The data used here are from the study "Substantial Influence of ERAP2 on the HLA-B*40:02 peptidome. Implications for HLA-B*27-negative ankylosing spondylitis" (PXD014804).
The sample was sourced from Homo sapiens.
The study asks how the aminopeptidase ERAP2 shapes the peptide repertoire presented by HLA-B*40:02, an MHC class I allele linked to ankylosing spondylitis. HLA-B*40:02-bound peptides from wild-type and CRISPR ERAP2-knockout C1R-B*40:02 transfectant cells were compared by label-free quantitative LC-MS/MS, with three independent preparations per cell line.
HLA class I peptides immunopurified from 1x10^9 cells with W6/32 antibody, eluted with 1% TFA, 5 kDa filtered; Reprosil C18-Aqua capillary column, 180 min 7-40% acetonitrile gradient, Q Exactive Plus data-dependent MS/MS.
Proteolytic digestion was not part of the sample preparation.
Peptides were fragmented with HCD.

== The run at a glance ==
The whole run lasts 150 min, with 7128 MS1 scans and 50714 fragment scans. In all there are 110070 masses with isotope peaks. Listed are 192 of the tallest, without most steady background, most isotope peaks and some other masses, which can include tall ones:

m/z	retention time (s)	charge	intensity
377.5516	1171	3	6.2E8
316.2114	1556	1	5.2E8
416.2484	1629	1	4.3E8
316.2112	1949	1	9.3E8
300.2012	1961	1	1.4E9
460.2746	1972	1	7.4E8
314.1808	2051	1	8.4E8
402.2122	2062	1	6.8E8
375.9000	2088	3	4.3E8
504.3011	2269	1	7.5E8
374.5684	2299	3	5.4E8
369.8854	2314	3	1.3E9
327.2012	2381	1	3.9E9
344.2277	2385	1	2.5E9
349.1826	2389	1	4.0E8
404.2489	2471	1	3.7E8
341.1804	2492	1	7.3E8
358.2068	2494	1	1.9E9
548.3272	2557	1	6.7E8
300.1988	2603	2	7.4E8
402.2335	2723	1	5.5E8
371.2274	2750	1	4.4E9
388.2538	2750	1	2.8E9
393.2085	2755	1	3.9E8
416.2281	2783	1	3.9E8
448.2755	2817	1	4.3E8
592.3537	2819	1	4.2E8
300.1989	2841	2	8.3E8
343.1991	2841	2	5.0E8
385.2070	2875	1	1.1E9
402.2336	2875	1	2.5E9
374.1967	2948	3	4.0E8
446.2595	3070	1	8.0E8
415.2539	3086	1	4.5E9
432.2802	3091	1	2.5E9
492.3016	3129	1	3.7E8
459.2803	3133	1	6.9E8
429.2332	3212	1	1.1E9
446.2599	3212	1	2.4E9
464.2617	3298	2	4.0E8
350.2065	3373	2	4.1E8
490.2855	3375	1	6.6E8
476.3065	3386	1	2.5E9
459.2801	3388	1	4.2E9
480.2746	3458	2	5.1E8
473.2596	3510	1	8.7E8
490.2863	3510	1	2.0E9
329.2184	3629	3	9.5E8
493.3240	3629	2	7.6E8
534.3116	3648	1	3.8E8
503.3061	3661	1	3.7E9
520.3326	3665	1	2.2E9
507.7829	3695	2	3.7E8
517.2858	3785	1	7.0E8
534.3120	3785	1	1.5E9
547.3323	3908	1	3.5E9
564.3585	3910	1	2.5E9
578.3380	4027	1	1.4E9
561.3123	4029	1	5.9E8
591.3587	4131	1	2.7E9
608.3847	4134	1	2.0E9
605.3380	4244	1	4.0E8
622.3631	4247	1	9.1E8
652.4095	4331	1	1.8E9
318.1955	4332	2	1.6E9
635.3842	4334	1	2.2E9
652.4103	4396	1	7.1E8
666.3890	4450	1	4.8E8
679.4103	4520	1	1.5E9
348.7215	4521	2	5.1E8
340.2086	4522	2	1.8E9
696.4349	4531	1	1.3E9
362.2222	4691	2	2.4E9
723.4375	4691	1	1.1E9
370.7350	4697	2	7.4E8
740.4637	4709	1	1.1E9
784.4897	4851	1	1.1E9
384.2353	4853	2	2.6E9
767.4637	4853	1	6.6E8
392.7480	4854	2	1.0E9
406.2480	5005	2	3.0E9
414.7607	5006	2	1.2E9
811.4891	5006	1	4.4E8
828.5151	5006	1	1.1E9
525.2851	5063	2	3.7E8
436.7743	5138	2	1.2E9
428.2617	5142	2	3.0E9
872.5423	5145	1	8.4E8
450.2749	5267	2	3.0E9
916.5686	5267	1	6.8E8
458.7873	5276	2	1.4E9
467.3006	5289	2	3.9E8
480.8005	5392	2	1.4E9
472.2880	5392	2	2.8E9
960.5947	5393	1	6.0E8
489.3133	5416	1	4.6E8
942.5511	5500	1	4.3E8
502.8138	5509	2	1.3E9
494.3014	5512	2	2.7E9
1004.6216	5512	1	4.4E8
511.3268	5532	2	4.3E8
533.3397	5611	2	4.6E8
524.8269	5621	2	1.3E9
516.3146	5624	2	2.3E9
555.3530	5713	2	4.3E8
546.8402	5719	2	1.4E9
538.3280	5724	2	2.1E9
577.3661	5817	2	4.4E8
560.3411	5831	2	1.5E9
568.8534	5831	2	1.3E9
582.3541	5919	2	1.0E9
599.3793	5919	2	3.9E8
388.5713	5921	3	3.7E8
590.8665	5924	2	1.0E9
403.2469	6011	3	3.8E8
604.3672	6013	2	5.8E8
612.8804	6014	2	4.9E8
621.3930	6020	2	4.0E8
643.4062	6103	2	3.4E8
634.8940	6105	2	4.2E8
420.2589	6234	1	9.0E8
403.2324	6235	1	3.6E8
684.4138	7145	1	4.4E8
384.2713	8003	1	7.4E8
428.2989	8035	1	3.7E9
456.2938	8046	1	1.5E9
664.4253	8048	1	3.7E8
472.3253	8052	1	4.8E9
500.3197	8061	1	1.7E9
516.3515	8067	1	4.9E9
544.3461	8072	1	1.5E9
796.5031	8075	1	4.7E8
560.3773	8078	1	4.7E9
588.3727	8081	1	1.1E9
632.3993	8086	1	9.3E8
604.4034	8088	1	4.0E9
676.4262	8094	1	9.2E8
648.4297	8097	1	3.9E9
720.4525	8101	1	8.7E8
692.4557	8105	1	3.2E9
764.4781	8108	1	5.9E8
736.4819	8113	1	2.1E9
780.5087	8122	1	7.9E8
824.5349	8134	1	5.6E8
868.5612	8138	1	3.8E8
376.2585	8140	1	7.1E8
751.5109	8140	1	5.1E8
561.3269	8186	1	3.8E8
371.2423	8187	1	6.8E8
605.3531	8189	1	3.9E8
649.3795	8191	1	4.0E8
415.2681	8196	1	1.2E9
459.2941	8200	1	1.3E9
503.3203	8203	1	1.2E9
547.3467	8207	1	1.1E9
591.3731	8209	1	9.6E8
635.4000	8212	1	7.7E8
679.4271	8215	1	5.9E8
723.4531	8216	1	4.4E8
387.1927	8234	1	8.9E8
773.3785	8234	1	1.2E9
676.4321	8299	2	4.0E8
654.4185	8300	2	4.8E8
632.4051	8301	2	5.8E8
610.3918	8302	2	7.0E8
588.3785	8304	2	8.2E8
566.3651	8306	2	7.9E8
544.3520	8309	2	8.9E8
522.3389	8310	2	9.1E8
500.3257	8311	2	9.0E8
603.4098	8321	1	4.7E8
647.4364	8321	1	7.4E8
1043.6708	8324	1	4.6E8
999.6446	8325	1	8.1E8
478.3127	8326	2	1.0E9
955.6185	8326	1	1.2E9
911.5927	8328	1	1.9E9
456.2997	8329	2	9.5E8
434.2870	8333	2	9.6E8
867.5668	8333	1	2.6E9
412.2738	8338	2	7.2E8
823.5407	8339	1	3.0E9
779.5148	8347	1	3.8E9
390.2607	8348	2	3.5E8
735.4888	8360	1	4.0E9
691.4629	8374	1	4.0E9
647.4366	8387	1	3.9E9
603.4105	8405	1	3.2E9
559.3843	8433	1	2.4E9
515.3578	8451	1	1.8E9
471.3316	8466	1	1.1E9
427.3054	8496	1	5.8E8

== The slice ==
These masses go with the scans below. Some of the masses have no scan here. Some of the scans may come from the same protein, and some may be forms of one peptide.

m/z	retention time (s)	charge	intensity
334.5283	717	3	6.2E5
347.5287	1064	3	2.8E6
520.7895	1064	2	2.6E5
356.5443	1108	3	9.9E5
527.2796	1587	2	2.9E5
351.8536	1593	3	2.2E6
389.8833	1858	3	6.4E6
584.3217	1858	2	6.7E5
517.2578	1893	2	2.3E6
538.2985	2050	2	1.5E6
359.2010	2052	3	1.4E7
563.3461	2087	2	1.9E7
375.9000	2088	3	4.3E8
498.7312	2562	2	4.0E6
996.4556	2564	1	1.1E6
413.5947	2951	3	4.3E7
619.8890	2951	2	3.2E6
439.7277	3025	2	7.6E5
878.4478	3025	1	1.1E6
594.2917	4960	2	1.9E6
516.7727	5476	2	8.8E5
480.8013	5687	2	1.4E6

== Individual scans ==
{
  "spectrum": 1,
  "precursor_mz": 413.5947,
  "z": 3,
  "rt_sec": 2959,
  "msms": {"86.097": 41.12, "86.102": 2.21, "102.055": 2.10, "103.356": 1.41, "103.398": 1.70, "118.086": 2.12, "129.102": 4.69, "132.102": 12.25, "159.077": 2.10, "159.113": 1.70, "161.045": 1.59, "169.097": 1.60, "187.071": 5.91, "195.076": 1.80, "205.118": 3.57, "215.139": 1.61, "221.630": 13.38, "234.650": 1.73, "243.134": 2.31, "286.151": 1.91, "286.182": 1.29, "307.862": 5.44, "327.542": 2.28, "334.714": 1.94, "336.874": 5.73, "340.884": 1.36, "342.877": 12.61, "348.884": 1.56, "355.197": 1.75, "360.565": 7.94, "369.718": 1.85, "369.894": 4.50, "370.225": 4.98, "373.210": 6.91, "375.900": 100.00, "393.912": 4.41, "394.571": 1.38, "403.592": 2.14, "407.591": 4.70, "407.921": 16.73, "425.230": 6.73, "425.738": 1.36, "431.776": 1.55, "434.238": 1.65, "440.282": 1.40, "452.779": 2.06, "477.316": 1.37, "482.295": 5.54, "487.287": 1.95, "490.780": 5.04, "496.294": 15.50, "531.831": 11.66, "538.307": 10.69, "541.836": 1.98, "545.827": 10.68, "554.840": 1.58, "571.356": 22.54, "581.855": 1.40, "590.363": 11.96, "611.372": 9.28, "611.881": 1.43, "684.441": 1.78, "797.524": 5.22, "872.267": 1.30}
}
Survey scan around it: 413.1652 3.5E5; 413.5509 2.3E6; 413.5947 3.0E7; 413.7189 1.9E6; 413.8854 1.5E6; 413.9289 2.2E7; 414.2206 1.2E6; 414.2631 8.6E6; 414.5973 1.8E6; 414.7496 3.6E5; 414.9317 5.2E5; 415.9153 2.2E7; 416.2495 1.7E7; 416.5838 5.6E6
Assignment: RERIIPRSVL (confident, 99%)
From: Nucleosome assembly protein 1-like 1 (NAP1L1, P55209)
Fragment assignments: L/I immonium (86.097) | E immonium (102.055) | y(1)+ (132.102) | b(3)++ (221.630) | b(2)+ (286.151) | y(5)++ (286.182) | b(5)++ (334.714) | p-H2O+++ (407.591) | p-NH3+++ (407.921) | b(3)-NH3+ (425.230) | b(7)-NH3++ (452.779) | y(8)++ (477.316) | b(8)-NH3++ (496.294) | b(4)-NH3+ (538.307) | y(9)++ (541.836) | b(9)-NH3++ (545.827) | y(5)+ (571.356) | y(6)+ (684.441) | y(7)+ (797.524)

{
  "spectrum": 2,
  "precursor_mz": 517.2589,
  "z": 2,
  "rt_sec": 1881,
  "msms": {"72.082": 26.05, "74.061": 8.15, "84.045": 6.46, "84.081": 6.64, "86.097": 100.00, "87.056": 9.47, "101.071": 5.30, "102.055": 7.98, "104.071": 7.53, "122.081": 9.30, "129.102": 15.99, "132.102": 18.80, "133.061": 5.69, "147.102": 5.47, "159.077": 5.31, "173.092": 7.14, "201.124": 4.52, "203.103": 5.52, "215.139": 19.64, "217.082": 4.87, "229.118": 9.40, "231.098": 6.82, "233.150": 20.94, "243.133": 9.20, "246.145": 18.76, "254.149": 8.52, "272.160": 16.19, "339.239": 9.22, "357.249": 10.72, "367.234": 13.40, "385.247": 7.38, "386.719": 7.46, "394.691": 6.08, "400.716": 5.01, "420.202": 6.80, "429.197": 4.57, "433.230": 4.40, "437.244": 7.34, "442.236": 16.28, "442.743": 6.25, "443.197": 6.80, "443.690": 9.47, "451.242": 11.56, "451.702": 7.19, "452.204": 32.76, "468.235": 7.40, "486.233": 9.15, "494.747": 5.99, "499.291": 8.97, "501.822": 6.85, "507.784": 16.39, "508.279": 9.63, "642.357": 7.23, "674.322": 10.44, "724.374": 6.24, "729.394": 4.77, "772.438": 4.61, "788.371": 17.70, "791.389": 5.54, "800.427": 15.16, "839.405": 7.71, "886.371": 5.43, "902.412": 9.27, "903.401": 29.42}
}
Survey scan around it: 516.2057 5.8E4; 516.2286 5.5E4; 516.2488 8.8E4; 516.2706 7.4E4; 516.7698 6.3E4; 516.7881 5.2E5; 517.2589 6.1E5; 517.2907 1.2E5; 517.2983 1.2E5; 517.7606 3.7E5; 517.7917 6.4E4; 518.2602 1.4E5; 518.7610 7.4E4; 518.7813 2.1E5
Assignment: LERM[+15.9949]GANNL (confident, 98%)
From: Heterogeneous nuclear ribonucleoprotein M (HNRNPM, P52272)
Fragment assignments: E-H2O immonium (84.045) | L/I immonium (86.097) | N immonium (87.056) | E immonium (102.055) | y(1)+ (132.102) | a(2)+ (215.139) | y(2)-NH3+ (229.118) | b(2)+ (243.133) | y(2)+ (246.145) | b(7)++ (394.691) | b(8)-NH3++ (443.197) | b(8)++ (451.702) | y(8)-NH3++ (452.204) | b(6)+ (674.322) | b(7)-CH4SO+ (724.374) | b(7)+ (788.371) | y(7)+ (791.389) | b(8)+ (902.412) | y(8)-NH3+ (903.401)

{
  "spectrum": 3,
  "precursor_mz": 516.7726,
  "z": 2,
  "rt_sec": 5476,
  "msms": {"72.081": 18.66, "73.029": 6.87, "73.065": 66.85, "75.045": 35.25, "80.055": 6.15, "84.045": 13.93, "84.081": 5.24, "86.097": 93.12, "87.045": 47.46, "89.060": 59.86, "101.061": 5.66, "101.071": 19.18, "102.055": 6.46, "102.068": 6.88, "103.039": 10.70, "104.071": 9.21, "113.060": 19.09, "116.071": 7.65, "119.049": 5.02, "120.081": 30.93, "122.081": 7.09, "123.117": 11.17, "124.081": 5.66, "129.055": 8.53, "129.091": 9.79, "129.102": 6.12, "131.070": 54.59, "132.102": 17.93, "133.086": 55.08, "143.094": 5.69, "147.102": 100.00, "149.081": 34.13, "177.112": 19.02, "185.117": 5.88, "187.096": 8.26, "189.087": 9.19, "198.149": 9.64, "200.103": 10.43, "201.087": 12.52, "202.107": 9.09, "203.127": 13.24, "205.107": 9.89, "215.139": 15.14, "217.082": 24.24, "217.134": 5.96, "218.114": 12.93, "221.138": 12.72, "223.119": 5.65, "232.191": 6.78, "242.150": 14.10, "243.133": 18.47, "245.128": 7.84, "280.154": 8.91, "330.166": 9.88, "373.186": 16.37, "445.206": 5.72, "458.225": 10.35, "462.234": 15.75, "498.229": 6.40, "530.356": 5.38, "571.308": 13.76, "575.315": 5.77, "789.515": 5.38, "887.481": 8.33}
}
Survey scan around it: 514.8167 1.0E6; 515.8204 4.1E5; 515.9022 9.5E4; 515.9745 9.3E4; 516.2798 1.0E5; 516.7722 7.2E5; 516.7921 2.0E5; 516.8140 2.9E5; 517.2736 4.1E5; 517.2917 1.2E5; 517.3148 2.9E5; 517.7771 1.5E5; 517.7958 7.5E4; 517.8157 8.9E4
Assignment: SELQLPFQA (confident, 99%)
From: Pre-mRNA-processing-splicing factor 8 (PRPF8, Q6P2Q9)
Fragment assignments: E-H2O immonium (84.045) | L/I immonium (86.097) | Q immonium (101.071) | E immonium (102.055) | F immonium (120.081) | a(2)+ (189.087) | y(2)-H2O+ (200.103) | y(2)-NH3+ (201.087) | b(2)+ (217.082) | y(2)+ (218.114) | b(3)+ (330.166) | PFQ internal (373.186) | y(4)-NH3+ (445.206) | b(4)+ (458.225) | y(4)+ (462.234) | b(5)+ (571.308) | y(5)+ (575.315)

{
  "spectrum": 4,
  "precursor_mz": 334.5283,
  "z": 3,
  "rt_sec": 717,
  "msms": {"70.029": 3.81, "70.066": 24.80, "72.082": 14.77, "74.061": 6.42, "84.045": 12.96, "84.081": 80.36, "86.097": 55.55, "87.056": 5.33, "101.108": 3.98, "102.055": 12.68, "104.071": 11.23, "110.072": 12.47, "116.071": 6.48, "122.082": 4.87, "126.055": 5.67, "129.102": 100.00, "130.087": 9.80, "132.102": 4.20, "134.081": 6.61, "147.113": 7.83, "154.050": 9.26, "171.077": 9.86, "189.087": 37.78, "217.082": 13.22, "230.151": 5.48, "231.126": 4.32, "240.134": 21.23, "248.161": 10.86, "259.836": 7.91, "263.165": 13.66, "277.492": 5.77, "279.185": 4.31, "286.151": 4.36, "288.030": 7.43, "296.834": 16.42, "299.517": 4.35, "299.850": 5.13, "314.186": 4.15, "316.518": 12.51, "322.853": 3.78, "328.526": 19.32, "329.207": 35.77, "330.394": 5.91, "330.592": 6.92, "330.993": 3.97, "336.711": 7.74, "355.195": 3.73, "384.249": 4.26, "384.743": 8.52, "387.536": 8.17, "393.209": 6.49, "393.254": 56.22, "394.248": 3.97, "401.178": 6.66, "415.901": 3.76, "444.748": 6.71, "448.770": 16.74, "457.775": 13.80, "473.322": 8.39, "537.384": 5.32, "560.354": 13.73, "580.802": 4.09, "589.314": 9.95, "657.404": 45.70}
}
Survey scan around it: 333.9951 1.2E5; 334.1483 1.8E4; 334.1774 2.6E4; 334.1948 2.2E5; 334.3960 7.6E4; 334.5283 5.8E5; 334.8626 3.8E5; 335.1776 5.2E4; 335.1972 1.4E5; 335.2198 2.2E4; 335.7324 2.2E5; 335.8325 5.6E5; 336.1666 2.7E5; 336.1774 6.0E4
Assignment: SEKPSGKRL (confident, 99%)
From: BCL-6 corepressor (BCOR, Q6W2J9)
Fragment assignments: P immonium (70.066) | E-H2O immonium (84.045) | K-NH3 immonium (84.081) | L/I immonium (86.097) | K immonium (101.108) | E immonium (102.055) | y(1)+ (132.102) | a(2)+ (189.087) | b(2)+ (217.082) | p-H2O+++ (328.526) | y(6)++ (329.207) | EKP internal (355.195) | y(7)-H2O++ (384.249) | y(7)-NH3++ (384.743) | y(7)++ (393.254) | y(8)-H2O++ (448.770) | y(8)++ (457.775) | y(4)+ (473.322) | y(5)+ (560.354) | y(6)+ (657.404)

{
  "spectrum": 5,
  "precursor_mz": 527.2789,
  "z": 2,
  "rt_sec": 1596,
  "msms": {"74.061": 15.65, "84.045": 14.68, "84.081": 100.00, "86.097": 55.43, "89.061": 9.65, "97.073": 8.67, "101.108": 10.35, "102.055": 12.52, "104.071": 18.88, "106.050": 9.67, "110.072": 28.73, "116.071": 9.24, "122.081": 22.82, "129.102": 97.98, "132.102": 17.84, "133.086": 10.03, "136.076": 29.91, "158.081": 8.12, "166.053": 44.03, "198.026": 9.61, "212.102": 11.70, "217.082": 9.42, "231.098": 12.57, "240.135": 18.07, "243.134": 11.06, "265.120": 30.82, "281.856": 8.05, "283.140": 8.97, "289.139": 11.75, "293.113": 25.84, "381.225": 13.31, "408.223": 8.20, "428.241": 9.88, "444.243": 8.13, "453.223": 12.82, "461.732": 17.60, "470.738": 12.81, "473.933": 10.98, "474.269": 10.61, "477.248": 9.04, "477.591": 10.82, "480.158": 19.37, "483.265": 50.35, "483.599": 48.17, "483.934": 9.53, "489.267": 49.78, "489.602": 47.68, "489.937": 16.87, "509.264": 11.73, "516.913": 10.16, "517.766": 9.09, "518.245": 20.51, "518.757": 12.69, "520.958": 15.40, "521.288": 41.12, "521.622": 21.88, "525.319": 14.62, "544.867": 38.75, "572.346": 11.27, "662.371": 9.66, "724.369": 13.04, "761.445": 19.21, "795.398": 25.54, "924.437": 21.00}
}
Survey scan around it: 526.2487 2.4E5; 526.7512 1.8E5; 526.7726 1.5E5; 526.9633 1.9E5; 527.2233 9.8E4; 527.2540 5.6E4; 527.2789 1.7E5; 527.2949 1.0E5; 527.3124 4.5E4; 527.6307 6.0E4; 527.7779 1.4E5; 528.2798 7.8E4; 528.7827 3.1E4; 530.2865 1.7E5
Assignment: YEVHHQKL (fairly confident, 90%)
From: Amyloid-beta precursor protein (APP, P05067)
Fragment assignments: E-H2O immonium (84.045) | K-NH3 immonium (84.081) | L/I immonium (86.097) | K immonium (101.108) | E immonium (102.055) | H immonium (110.072) | y(1)+ (132.102) | Y immonium (136.076) | b(4)++ (265.120) | b(2)+ (293.113) | y(6)++ (381.225) | b(7)-NH3++ (453.223) | b(7)++ (461.732) | p-NH3++ (518.757) | y(4)+ (525.319) | y(5)+ (662.371) | y(6)+ (761.445)

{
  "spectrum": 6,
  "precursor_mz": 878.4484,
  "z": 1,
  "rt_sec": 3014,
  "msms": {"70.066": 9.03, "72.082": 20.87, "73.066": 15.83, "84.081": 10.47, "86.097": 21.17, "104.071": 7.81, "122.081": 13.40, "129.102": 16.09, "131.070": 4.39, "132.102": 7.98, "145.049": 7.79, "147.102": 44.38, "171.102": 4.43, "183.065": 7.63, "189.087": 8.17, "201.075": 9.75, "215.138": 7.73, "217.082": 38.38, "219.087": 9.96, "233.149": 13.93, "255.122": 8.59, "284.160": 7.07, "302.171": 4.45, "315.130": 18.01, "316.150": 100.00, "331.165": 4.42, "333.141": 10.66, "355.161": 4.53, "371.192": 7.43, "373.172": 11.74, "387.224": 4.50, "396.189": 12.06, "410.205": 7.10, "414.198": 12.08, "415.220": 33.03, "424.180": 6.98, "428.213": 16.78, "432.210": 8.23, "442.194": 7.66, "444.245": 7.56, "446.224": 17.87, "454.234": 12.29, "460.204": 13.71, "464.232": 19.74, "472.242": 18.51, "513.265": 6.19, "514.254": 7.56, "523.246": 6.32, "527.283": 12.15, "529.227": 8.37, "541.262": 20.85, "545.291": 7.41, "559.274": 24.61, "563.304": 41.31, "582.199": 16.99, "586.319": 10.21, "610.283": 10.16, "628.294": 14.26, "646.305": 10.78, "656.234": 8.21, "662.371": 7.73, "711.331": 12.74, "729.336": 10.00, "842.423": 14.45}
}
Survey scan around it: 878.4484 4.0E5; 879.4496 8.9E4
Assignment: SEVVGSSTL (confident, 99%)
From: Cyclic AMP-responsive element-binding protein 5 (CREB5, Q02930)
Fragment assignments: V immonium (72.082) | L/I immonium (86.097) | y(1)+ (132.102) | a(2)+ (189.087) | y(2)-H2O+ (215.138) | b(2)+ (217.082) | y(2)+ (233.149) | y(3)-H2O+ (302.171) | b(3)+ (316.150) | GSST internal (333.141) | a(4)+ (387.224) | b(4)+ (415.220) | a(5)+ (444.245) | y(5)-H2O+ (446.224) | b(5)-H2O+ (454.234) | y(5)+ (464.232) | b(5)+ (472.242) | b(6)-H2O+ (541.262) | y(6)-H2O+ (545.291) | b(6)+ (559.274) | y(6)+ (563.304) | b(7)-H2O+ (628.294) | b(7)+ (646.305) | y(7)+ (662.371) | b(8)-H2O+ (729.336)

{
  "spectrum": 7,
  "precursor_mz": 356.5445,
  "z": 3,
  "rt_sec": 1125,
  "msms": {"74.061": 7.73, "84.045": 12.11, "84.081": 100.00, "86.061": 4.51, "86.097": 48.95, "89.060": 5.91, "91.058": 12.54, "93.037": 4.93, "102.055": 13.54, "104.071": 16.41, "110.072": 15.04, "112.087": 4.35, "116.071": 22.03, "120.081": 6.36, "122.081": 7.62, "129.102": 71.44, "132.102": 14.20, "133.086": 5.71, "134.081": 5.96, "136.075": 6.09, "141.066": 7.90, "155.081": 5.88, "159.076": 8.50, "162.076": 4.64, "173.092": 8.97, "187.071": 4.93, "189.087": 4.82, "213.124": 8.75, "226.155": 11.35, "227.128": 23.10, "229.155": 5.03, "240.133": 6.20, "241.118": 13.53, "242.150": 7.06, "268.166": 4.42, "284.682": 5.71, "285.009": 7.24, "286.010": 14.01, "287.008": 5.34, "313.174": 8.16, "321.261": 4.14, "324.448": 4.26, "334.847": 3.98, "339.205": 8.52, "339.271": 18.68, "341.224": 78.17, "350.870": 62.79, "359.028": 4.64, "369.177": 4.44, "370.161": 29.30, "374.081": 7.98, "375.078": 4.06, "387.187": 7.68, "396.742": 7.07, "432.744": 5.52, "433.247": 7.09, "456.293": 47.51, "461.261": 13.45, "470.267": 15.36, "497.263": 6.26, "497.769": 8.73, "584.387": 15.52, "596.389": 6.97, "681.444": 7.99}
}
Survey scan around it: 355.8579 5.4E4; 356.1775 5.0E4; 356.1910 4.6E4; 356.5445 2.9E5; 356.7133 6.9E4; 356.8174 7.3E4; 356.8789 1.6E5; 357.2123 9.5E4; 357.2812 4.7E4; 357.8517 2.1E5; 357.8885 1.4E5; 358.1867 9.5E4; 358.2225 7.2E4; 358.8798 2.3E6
Assignment: KEEPKARPL (confident, 99%)
From: Splicing factor C9orf78 (C9orf78, Q9NZ63)
Fragment assignments: E-H2O immonium (84.045) | K-NH3 immonium (84.081) | L/I immonium (86.097) | E immonium (102.055) | R-NH3 immonium (112.087) | y(1)+ (132.102) | PK internal (226.155) | y(2)+ (229.155) | b(2)-H2O+ (240.133) | b(2)-NH3+ (241.118) | y(6)++ (341.224) | p-NH3+++ (350.870) | b(3)-H2O+ (369.177) | b(3)-NH3+ (370.161) | b(3)+ (387.187) | y(7)-H2O++ (396.742) | y(4)+ (456.293) | y(8)-H2O++ (461.261) | y(8)++ (470.267) | y(5)+ (584.387) | y(6)+ (681.444)

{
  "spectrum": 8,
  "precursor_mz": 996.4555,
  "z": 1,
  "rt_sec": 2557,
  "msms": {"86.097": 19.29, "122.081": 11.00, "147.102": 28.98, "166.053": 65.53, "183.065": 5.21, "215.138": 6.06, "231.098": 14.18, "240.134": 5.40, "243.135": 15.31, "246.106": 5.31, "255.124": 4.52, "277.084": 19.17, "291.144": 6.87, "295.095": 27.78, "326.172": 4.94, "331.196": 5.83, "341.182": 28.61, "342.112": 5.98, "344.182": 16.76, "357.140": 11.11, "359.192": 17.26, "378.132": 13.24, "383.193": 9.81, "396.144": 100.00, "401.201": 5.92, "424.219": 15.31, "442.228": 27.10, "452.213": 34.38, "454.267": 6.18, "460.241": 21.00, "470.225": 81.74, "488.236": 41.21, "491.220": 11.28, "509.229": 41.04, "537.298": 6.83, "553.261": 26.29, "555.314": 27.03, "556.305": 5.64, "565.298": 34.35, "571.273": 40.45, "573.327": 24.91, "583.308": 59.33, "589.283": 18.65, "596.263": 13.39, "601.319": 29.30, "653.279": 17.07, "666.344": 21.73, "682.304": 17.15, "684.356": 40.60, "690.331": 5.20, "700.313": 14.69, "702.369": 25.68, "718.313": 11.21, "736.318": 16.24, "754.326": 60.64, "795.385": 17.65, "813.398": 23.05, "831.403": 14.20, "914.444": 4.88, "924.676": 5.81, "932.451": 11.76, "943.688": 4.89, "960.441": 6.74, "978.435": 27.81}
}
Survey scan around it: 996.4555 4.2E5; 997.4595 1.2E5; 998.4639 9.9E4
Assignment: IETGSITEM[+15.9949] (confident, 99%)
From: DNA repair protein RAD51 homolog 1 (RAD51, Q06609)
Fragment assignments: L/I immonium (86.097) | y(1)+ (166.053) | a(2)+ (215.138) | y(2)-CH4SO+ (231.098) | b(2)+ (243.135) | TGS internal (246.106) | y(2)-H2O+ (277.084) | y(2)+ (295.095) | b(3)+ (344.182) | TGSI internal (359.192) | y(3)-H2O+ (378.132) | b(4)-H2O+ (383.193) | y(3)+ (396.144) | b(4)+ (401.201) | a(5)+ (460.241) | b(5)-H2O+ (470.225) | b(5)+ (488.236) | y(4)-H2O+ (491.220) | y(4)+ (509.229) | a(6)+ (573.327) | b(6)-H2O+ (583.308) | y(6)-CH4SO+ (589.283) | y(5)+ (596.263) | b(6)+ (601.319) | y(6)+ (653.279) | b(7)-H2O+ (684.356) | y(7)-CH4SO+ (690.331) | b(7)+ (702.369) | y(7)-H2O+ (736.318) | y(7)+ (754.326) | b(8)-H2O+ (813.398) | b(8)+ (831.403) | p-H2O+ (978.435)

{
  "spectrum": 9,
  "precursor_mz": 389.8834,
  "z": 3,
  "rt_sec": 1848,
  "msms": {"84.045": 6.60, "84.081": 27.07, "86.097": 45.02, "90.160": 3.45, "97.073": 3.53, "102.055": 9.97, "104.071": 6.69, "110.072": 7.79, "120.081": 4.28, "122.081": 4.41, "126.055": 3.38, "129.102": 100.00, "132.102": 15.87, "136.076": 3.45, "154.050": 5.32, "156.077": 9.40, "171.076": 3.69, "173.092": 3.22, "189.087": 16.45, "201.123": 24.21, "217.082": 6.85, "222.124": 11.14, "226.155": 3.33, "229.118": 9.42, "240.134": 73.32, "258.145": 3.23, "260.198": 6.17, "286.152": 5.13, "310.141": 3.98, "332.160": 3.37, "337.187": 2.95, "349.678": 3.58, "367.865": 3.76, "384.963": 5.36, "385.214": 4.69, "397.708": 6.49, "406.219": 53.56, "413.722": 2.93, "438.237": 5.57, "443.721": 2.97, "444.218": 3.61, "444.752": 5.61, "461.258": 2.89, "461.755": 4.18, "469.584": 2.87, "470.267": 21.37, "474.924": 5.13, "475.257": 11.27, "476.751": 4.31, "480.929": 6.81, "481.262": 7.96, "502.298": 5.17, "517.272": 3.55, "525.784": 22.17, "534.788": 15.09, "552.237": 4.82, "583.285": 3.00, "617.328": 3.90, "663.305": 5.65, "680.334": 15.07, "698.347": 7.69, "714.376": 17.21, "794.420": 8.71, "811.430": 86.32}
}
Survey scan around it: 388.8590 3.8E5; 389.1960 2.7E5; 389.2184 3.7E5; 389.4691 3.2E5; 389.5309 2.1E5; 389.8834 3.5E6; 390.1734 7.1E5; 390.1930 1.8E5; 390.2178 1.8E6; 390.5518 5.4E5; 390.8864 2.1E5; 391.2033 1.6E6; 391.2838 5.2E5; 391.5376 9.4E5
Assignment: VEKPPDNQKL (confident, 99%)
From: THO complex subunit 2 (THOC2, Q8NI27)
Fragment assignments: E-H2O immonium (84.045) | K-NH3 immonium (84.081) | L/I immonium (86.097) | E immonium (102.055) | y(1)+ (132.102) | a(2)+ (201.123) | KP internal (226.155) | b(2)+ (229.118) | EK-H2O internal (240.134) | EK internal (258.145) | y(2)+ (260.198) | PPD internal (310.141) | y(7)-NH3++ (397.708) | y(7)++ (406.219) | KPPD internal (438.237) | y(8)-H2O++ (461.258) | y(8)-NH3++ (461.755) | y(8)++ (470.267) | y(4)+ (502.298) | y(9)-H2O++ (525.784) | y(9)++ (534.788) | PDNQK internal (583.285) | y(5)+ (617.328) | PPDNQK internal (680.334) | y(6)+ (714.376) | y(7)+ (811.430)

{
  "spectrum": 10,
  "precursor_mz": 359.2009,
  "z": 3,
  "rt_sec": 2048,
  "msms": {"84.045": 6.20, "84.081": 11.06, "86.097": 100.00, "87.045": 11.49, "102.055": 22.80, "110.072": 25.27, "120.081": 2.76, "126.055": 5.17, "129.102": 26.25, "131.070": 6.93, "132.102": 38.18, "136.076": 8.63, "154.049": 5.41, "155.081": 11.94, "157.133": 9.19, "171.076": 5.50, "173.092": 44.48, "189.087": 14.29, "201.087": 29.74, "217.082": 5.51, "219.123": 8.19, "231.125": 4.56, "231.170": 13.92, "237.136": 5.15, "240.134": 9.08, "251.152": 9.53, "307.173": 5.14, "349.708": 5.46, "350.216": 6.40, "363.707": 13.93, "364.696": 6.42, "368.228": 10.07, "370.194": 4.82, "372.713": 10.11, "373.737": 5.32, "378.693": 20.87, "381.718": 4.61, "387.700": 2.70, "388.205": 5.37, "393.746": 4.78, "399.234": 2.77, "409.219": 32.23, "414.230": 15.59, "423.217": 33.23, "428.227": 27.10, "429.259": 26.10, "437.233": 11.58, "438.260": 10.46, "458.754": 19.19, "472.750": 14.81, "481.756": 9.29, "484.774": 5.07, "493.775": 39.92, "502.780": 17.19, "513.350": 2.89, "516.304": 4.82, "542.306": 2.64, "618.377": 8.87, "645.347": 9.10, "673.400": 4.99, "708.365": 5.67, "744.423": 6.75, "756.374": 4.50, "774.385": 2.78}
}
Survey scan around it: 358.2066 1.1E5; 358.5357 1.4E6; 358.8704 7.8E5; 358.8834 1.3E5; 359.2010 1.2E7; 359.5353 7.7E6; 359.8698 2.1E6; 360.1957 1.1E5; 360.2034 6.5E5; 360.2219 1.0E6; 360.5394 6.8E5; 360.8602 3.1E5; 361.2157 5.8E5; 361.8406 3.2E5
Assignment: AEEKHLHVL (confident, 99%)
From: Retinol dehydrogenase 11 (RDH11, Q8TC12)
Fragment assignments: E-H2O immonium (84.045) | K-NH3 immonium (84.081) | L/I immonium (86.097) | E immonium (102.055) | H immonium (110.072) | y(1)+ (132.102) | a(2)+ (173.092) | b(2)+ (201.087) | y(2)+ (231.170) | HV internal (237.136) | HL internal (251.152) | y(3)-H2O+ (350.216) | y(3)+ (368.228) | y(6)++ (373.737) | b(7)++ (423.217) | y(7)++ (438.260) | b(8)++ (472.750) | y(8)-H2O++ (493.775) | y(8)++ (502.780) | KHLH internal (516.304) | y(5)+ (618.377) | b(6)+ (708.365)

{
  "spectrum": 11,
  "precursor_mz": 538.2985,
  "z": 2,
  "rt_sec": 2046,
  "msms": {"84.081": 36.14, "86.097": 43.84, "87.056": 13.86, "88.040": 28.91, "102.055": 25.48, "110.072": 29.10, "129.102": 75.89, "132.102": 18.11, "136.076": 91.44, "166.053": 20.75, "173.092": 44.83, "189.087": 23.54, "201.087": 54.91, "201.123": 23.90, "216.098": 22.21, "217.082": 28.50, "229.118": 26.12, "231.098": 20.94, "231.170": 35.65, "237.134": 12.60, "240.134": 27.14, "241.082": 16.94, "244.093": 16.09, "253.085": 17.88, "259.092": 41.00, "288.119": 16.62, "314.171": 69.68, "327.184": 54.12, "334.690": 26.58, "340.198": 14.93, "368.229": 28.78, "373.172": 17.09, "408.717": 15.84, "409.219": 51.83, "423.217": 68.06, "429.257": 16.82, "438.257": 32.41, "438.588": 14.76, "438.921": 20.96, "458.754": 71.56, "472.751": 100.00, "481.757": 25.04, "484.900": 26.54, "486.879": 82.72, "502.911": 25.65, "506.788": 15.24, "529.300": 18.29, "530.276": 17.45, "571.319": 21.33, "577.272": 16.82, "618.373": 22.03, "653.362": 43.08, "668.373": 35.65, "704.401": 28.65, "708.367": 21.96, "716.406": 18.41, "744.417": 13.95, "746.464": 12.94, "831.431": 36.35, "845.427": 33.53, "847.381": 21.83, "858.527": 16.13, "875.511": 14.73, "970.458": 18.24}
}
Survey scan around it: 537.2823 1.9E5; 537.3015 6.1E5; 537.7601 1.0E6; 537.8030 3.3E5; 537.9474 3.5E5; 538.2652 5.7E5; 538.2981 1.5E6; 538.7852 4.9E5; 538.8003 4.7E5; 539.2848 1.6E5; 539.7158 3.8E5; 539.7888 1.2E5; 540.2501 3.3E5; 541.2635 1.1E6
Same neutral mass as scan 10, at another charge and at about the same time. Recurring here: scan 10's b(6)+, b(7)++, b(8)++, y(1)+, y(2)+, y(3)+, y(5)+ and y(7)++.
Assignment: AEEKHLHVL (confident, 99%)
From: Retinol dehydrogenase 11 (RDH11, Q8TC12)
Fragment assignments: K-NH3 immonium (84.081) | L/I immonium (86.097) | E immonium (102.055) | H immonium (110.072) | y(1)+ (132.102) | a(2)+ (173.092) | b(2)+ (201.087) | y(2)+ (231.170) | y(3)+ (368.229) | b(7)++ (423.217) | y(7)-H2O++ (429.257) | y(7)++ (438.257) | b(8)++ (472.751) | b(5)-H2O+ (577.272) | y(5)+ (618.373) | b(6)+ (708.367) | y(6)+ (746.464) | b(7)+ (845.427) | y(7)+ (875.511)

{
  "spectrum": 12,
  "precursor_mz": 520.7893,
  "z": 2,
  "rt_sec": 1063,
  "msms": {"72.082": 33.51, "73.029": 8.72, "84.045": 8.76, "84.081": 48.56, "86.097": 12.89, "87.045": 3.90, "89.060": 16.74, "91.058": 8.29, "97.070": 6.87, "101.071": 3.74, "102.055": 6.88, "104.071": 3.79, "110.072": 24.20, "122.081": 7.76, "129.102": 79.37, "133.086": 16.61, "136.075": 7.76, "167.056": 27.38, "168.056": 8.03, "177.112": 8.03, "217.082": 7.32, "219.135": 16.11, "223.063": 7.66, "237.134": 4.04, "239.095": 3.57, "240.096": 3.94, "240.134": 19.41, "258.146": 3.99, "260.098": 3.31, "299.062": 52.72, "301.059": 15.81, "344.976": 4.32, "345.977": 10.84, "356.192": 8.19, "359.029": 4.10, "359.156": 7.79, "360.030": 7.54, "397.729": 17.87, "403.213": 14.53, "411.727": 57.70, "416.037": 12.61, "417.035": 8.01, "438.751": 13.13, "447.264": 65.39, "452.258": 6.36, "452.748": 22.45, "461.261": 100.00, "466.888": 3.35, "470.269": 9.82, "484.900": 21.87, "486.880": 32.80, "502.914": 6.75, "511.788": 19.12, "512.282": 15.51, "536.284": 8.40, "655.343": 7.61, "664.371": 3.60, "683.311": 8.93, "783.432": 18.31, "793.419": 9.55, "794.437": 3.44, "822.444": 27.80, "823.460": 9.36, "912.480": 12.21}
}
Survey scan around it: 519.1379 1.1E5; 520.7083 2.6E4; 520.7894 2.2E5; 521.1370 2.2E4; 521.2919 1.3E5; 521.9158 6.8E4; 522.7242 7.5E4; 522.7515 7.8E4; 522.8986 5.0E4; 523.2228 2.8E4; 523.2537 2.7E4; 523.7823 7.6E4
Assignment: KEKGLEHVT (confident, 99%)
From: Transcription and mRNA export factor ENY2 (ENY2, Q9NPA8)
Fragment assignments: V immonium (72.082) | E-H2O immonium (84.045) | K-NH3 immonium (84.081) | L/I immonium (86.097) | y(1)-H2O+ (102.055) | H immonium (110.072) | y(2)+ (219.135) | HV internal (237.134) | b(2)-H2O+ (240.134) | b(2)+ (258.146) | y(3)+ (356.192) | b(7)-NH3++ (403.213) | b(7)++ (411.727) | b(8)-H2O++ (452.258) | b(8)-NH3++ (452.748) | b(8)++ (461.261) | p-H2O++ (511.788) | p-NH3++ (512.282) | y(6)+ (655.343) | y(7)+ (783.432) | b(7)+ (822.444) | y(8)+ (912.480)

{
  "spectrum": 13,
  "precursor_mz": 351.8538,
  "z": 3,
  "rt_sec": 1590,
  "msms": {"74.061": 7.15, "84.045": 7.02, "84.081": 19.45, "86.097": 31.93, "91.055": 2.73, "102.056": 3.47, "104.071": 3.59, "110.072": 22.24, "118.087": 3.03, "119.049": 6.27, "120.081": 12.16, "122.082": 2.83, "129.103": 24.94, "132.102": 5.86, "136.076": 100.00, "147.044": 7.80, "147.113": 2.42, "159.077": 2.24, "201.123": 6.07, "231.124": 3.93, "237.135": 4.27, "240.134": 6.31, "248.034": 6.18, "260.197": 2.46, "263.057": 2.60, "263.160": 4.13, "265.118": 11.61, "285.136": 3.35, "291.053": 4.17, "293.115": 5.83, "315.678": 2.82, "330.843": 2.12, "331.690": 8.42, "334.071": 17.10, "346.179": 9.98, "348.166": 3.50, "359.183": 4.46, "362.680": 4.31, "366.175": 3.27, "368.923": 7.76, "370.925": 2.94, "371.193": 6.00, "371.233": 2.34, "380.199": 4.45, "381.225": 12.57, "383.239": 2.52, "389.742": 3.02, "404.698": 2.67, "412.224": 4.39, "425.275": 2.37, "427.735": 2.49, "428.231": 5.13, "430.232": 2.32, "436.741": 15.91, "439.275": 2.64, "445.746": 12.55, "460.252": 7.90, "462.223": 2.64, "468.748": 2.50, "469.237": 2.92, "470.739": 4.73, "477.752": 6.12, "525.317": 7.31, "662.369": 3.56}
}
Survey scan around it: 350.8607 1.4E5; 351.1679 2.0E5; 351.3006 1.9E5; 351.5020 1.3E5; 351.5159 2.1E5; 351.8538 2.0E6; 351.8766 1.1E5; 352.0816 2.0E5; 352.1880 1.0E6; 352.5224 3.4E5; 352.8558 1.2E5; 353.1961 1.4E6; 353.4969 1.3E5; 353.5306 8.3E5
Same neutral mass as scan 5, in a different charge state and at about the same time. Shared peaks include scan 5's b(2)+, y(1)+, y(4)+, y(5)+ and y(6)++.
Assignment: YEVHHQKL (confident, 99%)
From: Amyloid-beta precursor protein (APP, P05067)
Fragment assignments: E-H2O immonium (84.045) | K-NH3 immonium (84.081) | L/I immonium (86.097) | E immonium (102.056) | H immonium (110.072) | y(1)+ (132.102) | Y immonium (136.076) | VH internal (237.135) | y(2)+ (260.197) | y(4)++ (263.160) | a(2)+ (265.118) | b(2)+ (293.115) | y(5)++ (331.690) | p-NH3+++ (346.179) | EVH-H2O internal (348.166) | EVH internal (366.175) | y(3)-NH3+ (371.233) | y(6)++ (381.225) | y(7)-H2O++ (436.741) | y(7)++ (445.746) | y(4)+ (525.317) | y(5)+ (662.369)

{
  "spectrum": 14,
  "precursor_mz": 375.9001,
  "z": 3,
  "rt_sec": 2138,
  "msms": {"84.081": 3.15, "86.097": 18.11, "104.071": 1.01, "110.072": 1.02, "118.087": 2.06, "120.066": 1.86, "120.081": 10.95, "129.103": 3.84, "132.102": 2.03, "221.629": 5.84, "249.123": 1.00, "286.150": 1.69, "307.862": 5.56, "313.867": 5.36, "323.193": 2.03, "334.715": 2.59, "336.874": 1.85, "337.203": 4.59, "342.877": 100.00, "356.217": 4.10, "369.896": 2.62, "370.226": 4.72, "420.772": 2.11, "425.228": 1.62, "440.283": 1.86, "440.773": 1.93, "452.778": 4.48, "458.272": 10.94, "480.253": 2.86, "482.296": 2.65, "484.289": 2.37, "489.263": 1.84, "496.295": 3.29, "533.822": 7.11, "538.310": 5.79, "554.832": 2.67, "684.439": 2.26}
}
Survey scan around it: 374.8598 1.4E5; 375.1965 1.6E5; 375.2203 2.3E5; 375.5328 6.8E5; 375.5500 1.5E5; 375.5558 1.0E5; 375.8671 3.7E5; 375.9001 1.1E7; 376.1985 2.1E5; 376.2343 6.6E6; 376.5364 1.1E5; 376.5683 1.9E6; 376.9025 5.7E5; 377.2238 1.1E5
Compared with scan 1, this peptide measures about 113.08 Da lighter. Recurring here: that scan's b(2)+, b(3)++ and b(5)++. Shifted by that mass, divided by the ion's charge: scan 1's y(5)+ to 458.272 (y(4)+ here), y(7)+ to 684.439 (y(6)+ here), y(8)++ to 420.772 (y(7)++ here).
Assignment: RERIIPRSV (confident, 99%)
From: Nucleosome assembly protein 1-like 1 (NAP1L1, P55209)
Fragment assignments: L/I immonium (86.097) | y(1)+ (118.087) | b(3)++ (221.629) | b(2)+ (286.150) | b(5)++ (334.715) | p-H2O+++ (369.896) | p-NH3+++ (370.226) | y(7)++ (420.772) | b(3)-NH3+ (425.228) | b(7)-NH3++ (452.778) | y(4)+ (458.272) | b(8)-NH3++ (496.295) | b(4)-NH3+ (538.310) | y(6)+ (684.439)

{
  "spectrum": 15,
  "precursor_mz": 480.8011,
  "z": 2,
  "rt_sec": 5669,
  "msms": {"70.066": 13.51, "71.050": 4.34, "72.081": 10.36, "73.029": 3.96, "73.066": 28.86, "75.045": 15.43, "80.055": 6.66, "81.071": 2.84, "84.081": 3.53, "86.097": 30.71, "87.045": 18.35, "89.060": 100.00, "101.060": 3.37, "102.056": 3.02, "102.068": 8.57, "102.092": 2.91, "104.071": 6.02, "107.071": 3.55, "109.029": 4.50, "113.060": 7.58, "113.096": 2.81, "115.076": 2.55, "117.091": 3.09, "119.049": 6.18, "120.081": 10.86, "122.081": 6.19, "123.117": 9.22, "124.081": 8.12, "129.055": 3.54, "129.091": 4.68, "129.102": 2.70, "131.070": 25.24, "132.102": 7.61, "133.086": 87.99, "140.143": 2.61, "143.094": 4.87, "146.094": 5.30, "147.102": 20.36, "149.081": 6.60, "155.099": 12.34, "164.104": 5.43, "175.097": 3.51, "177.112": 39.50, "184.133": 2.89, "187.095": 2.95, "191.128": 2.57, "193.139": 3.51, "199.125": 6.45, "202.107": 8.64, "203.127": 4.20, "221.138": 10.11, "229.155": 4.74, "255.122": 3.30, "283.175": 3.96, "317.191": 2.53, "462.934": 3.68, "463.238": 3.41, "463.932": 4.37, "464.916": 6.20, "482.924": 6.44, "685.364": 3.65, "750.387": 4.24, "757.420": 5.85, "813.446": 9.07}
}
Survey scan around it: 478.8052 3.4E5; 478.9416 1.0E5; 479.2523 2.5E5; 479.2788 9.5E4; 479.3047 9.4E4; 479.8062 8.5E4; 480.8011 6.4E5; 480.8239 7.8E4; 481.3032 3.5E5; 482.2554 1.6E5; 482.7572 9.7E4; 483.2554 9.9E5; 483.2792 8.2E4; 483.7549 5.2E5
Assignment: unidentified

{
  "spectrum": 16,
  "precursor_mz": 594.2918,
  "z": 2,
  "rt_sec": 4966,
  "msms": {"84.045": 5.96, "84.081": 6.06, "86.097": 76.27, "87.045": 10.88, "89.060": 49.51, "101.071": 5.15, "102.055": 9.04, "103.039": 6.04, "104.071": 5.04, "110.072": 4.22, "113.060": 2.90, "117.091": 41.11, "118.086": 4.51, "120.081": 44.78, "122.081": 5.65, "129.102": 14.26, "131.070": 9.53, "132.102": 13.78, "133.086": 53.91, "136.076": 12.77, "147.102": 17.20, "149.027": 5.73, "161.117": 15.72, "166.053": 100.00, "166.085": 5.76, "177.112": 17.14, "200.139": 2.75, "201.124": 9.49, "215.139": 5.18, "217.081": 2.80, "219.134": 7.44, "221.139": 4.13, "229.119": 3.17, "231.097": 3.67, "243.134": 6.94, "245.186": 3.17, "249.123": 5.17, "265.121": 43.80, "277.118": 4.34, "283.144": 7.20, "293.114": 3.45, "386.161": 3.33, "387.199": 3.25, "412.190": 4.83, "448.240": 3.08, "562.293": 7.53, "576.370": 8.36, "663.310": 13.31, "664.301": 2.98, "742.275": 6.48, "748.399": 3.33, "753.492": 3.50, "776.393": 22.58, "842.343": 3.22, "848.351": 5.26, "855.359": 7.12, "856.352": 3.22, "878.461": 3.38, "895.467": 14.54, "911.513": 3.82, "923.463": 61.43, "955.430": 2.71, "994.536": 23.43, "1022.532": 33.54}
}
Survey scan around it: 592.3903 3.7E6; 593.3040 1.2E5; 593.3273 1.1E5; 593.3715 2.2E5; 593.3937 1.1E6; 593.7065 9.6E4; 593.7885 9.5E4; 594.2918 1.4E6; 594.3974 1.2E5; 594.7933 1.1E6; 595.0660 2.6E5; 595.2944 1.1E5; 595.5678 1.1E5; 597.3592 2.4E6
Assignment: TERFELFVM[+15.9949] (confident, 99%)
From: Lysine--tRNA ligase (KARS1, Q15046)
Fragment assignments: E-H2O immonium (84.045) | L/I immonium (86.097) | E immonium (102.055) | F immonium (120.081) | y(1)+ (166.053) | y(2)-CH4SO+ (201.124) | EL-CO internal (215.139) | b(2)+ (231.097) | EL internal (243.134) | FE-CO internal (249.123) | y(2)+ (265.121) | FE internal (277.118) | b(3)+ (387.199) | y(3)+ (412.190) | p-CH4SO++ (562.293) | b(5)+ (663.310) | a(6)+ (748.399) | b(6)+ (776.393) | a(7)+ (895.467) | b(7)+ (923.463) | a(8)+ (994.536) | b(8)+ (1022.532)

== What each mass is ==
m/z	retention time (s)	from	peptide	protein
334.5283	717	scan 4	SEKPSGKRL	BCOR
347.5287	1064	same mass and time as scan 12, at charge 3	KEKGLEHVT	ENY2
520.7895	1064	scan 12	KEKGLEHVT	ENY2
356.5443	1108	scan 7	KEEPKARPL	C9orf78
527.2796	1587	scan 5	YEVHHQKL	APP
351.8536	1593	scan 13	YEVHHQKL	APP
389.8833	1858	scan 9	VEKPPDNQKL	THOC2
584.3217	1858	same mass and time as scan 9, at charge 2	VEKPPDNQKL	THOC2
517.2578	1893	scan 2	LERM[+15.9949]GANNL	HNRNPM
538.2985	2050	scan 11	AEEKHLHVL	RDH11
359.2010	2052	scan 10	AEEKHLHVL	RDH11
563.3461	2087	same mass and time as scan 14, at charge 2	RERIIPRSV	NAP1L1
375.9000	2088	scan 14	RERIIPRSV	NAP1L1
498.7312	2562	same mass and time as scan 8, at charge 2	IETGSITEM[+15.9949]	RAD51
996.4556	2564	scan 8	IETGSITEM[+15.9949]	RAD51
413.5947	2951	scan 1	RERIIPRSVL	NAP1L1
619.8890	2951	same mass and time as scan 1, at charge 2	RERIIPRSVL	NAP1L1
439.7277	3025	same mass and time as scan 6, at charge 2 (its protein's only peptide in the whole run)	SEVVGSSTL	CREB5 (rests on one peptide)
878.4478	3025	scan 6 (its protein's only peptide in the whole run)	SEVVGSSTL	CREB5 (rests on one peptide)
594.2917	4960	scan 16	TERFELFVM[+15.9949]	KARS1
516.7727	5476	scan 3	SELQLPFQA	PRPF8
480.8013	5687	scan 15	unknown	-

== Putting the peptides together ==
- Scans 1 and 14: 2 peptides of Nucleosome assembly protein 1-like 1 (NAP1L1, P55209). These scans cover residues 331-340 of its 391 residues.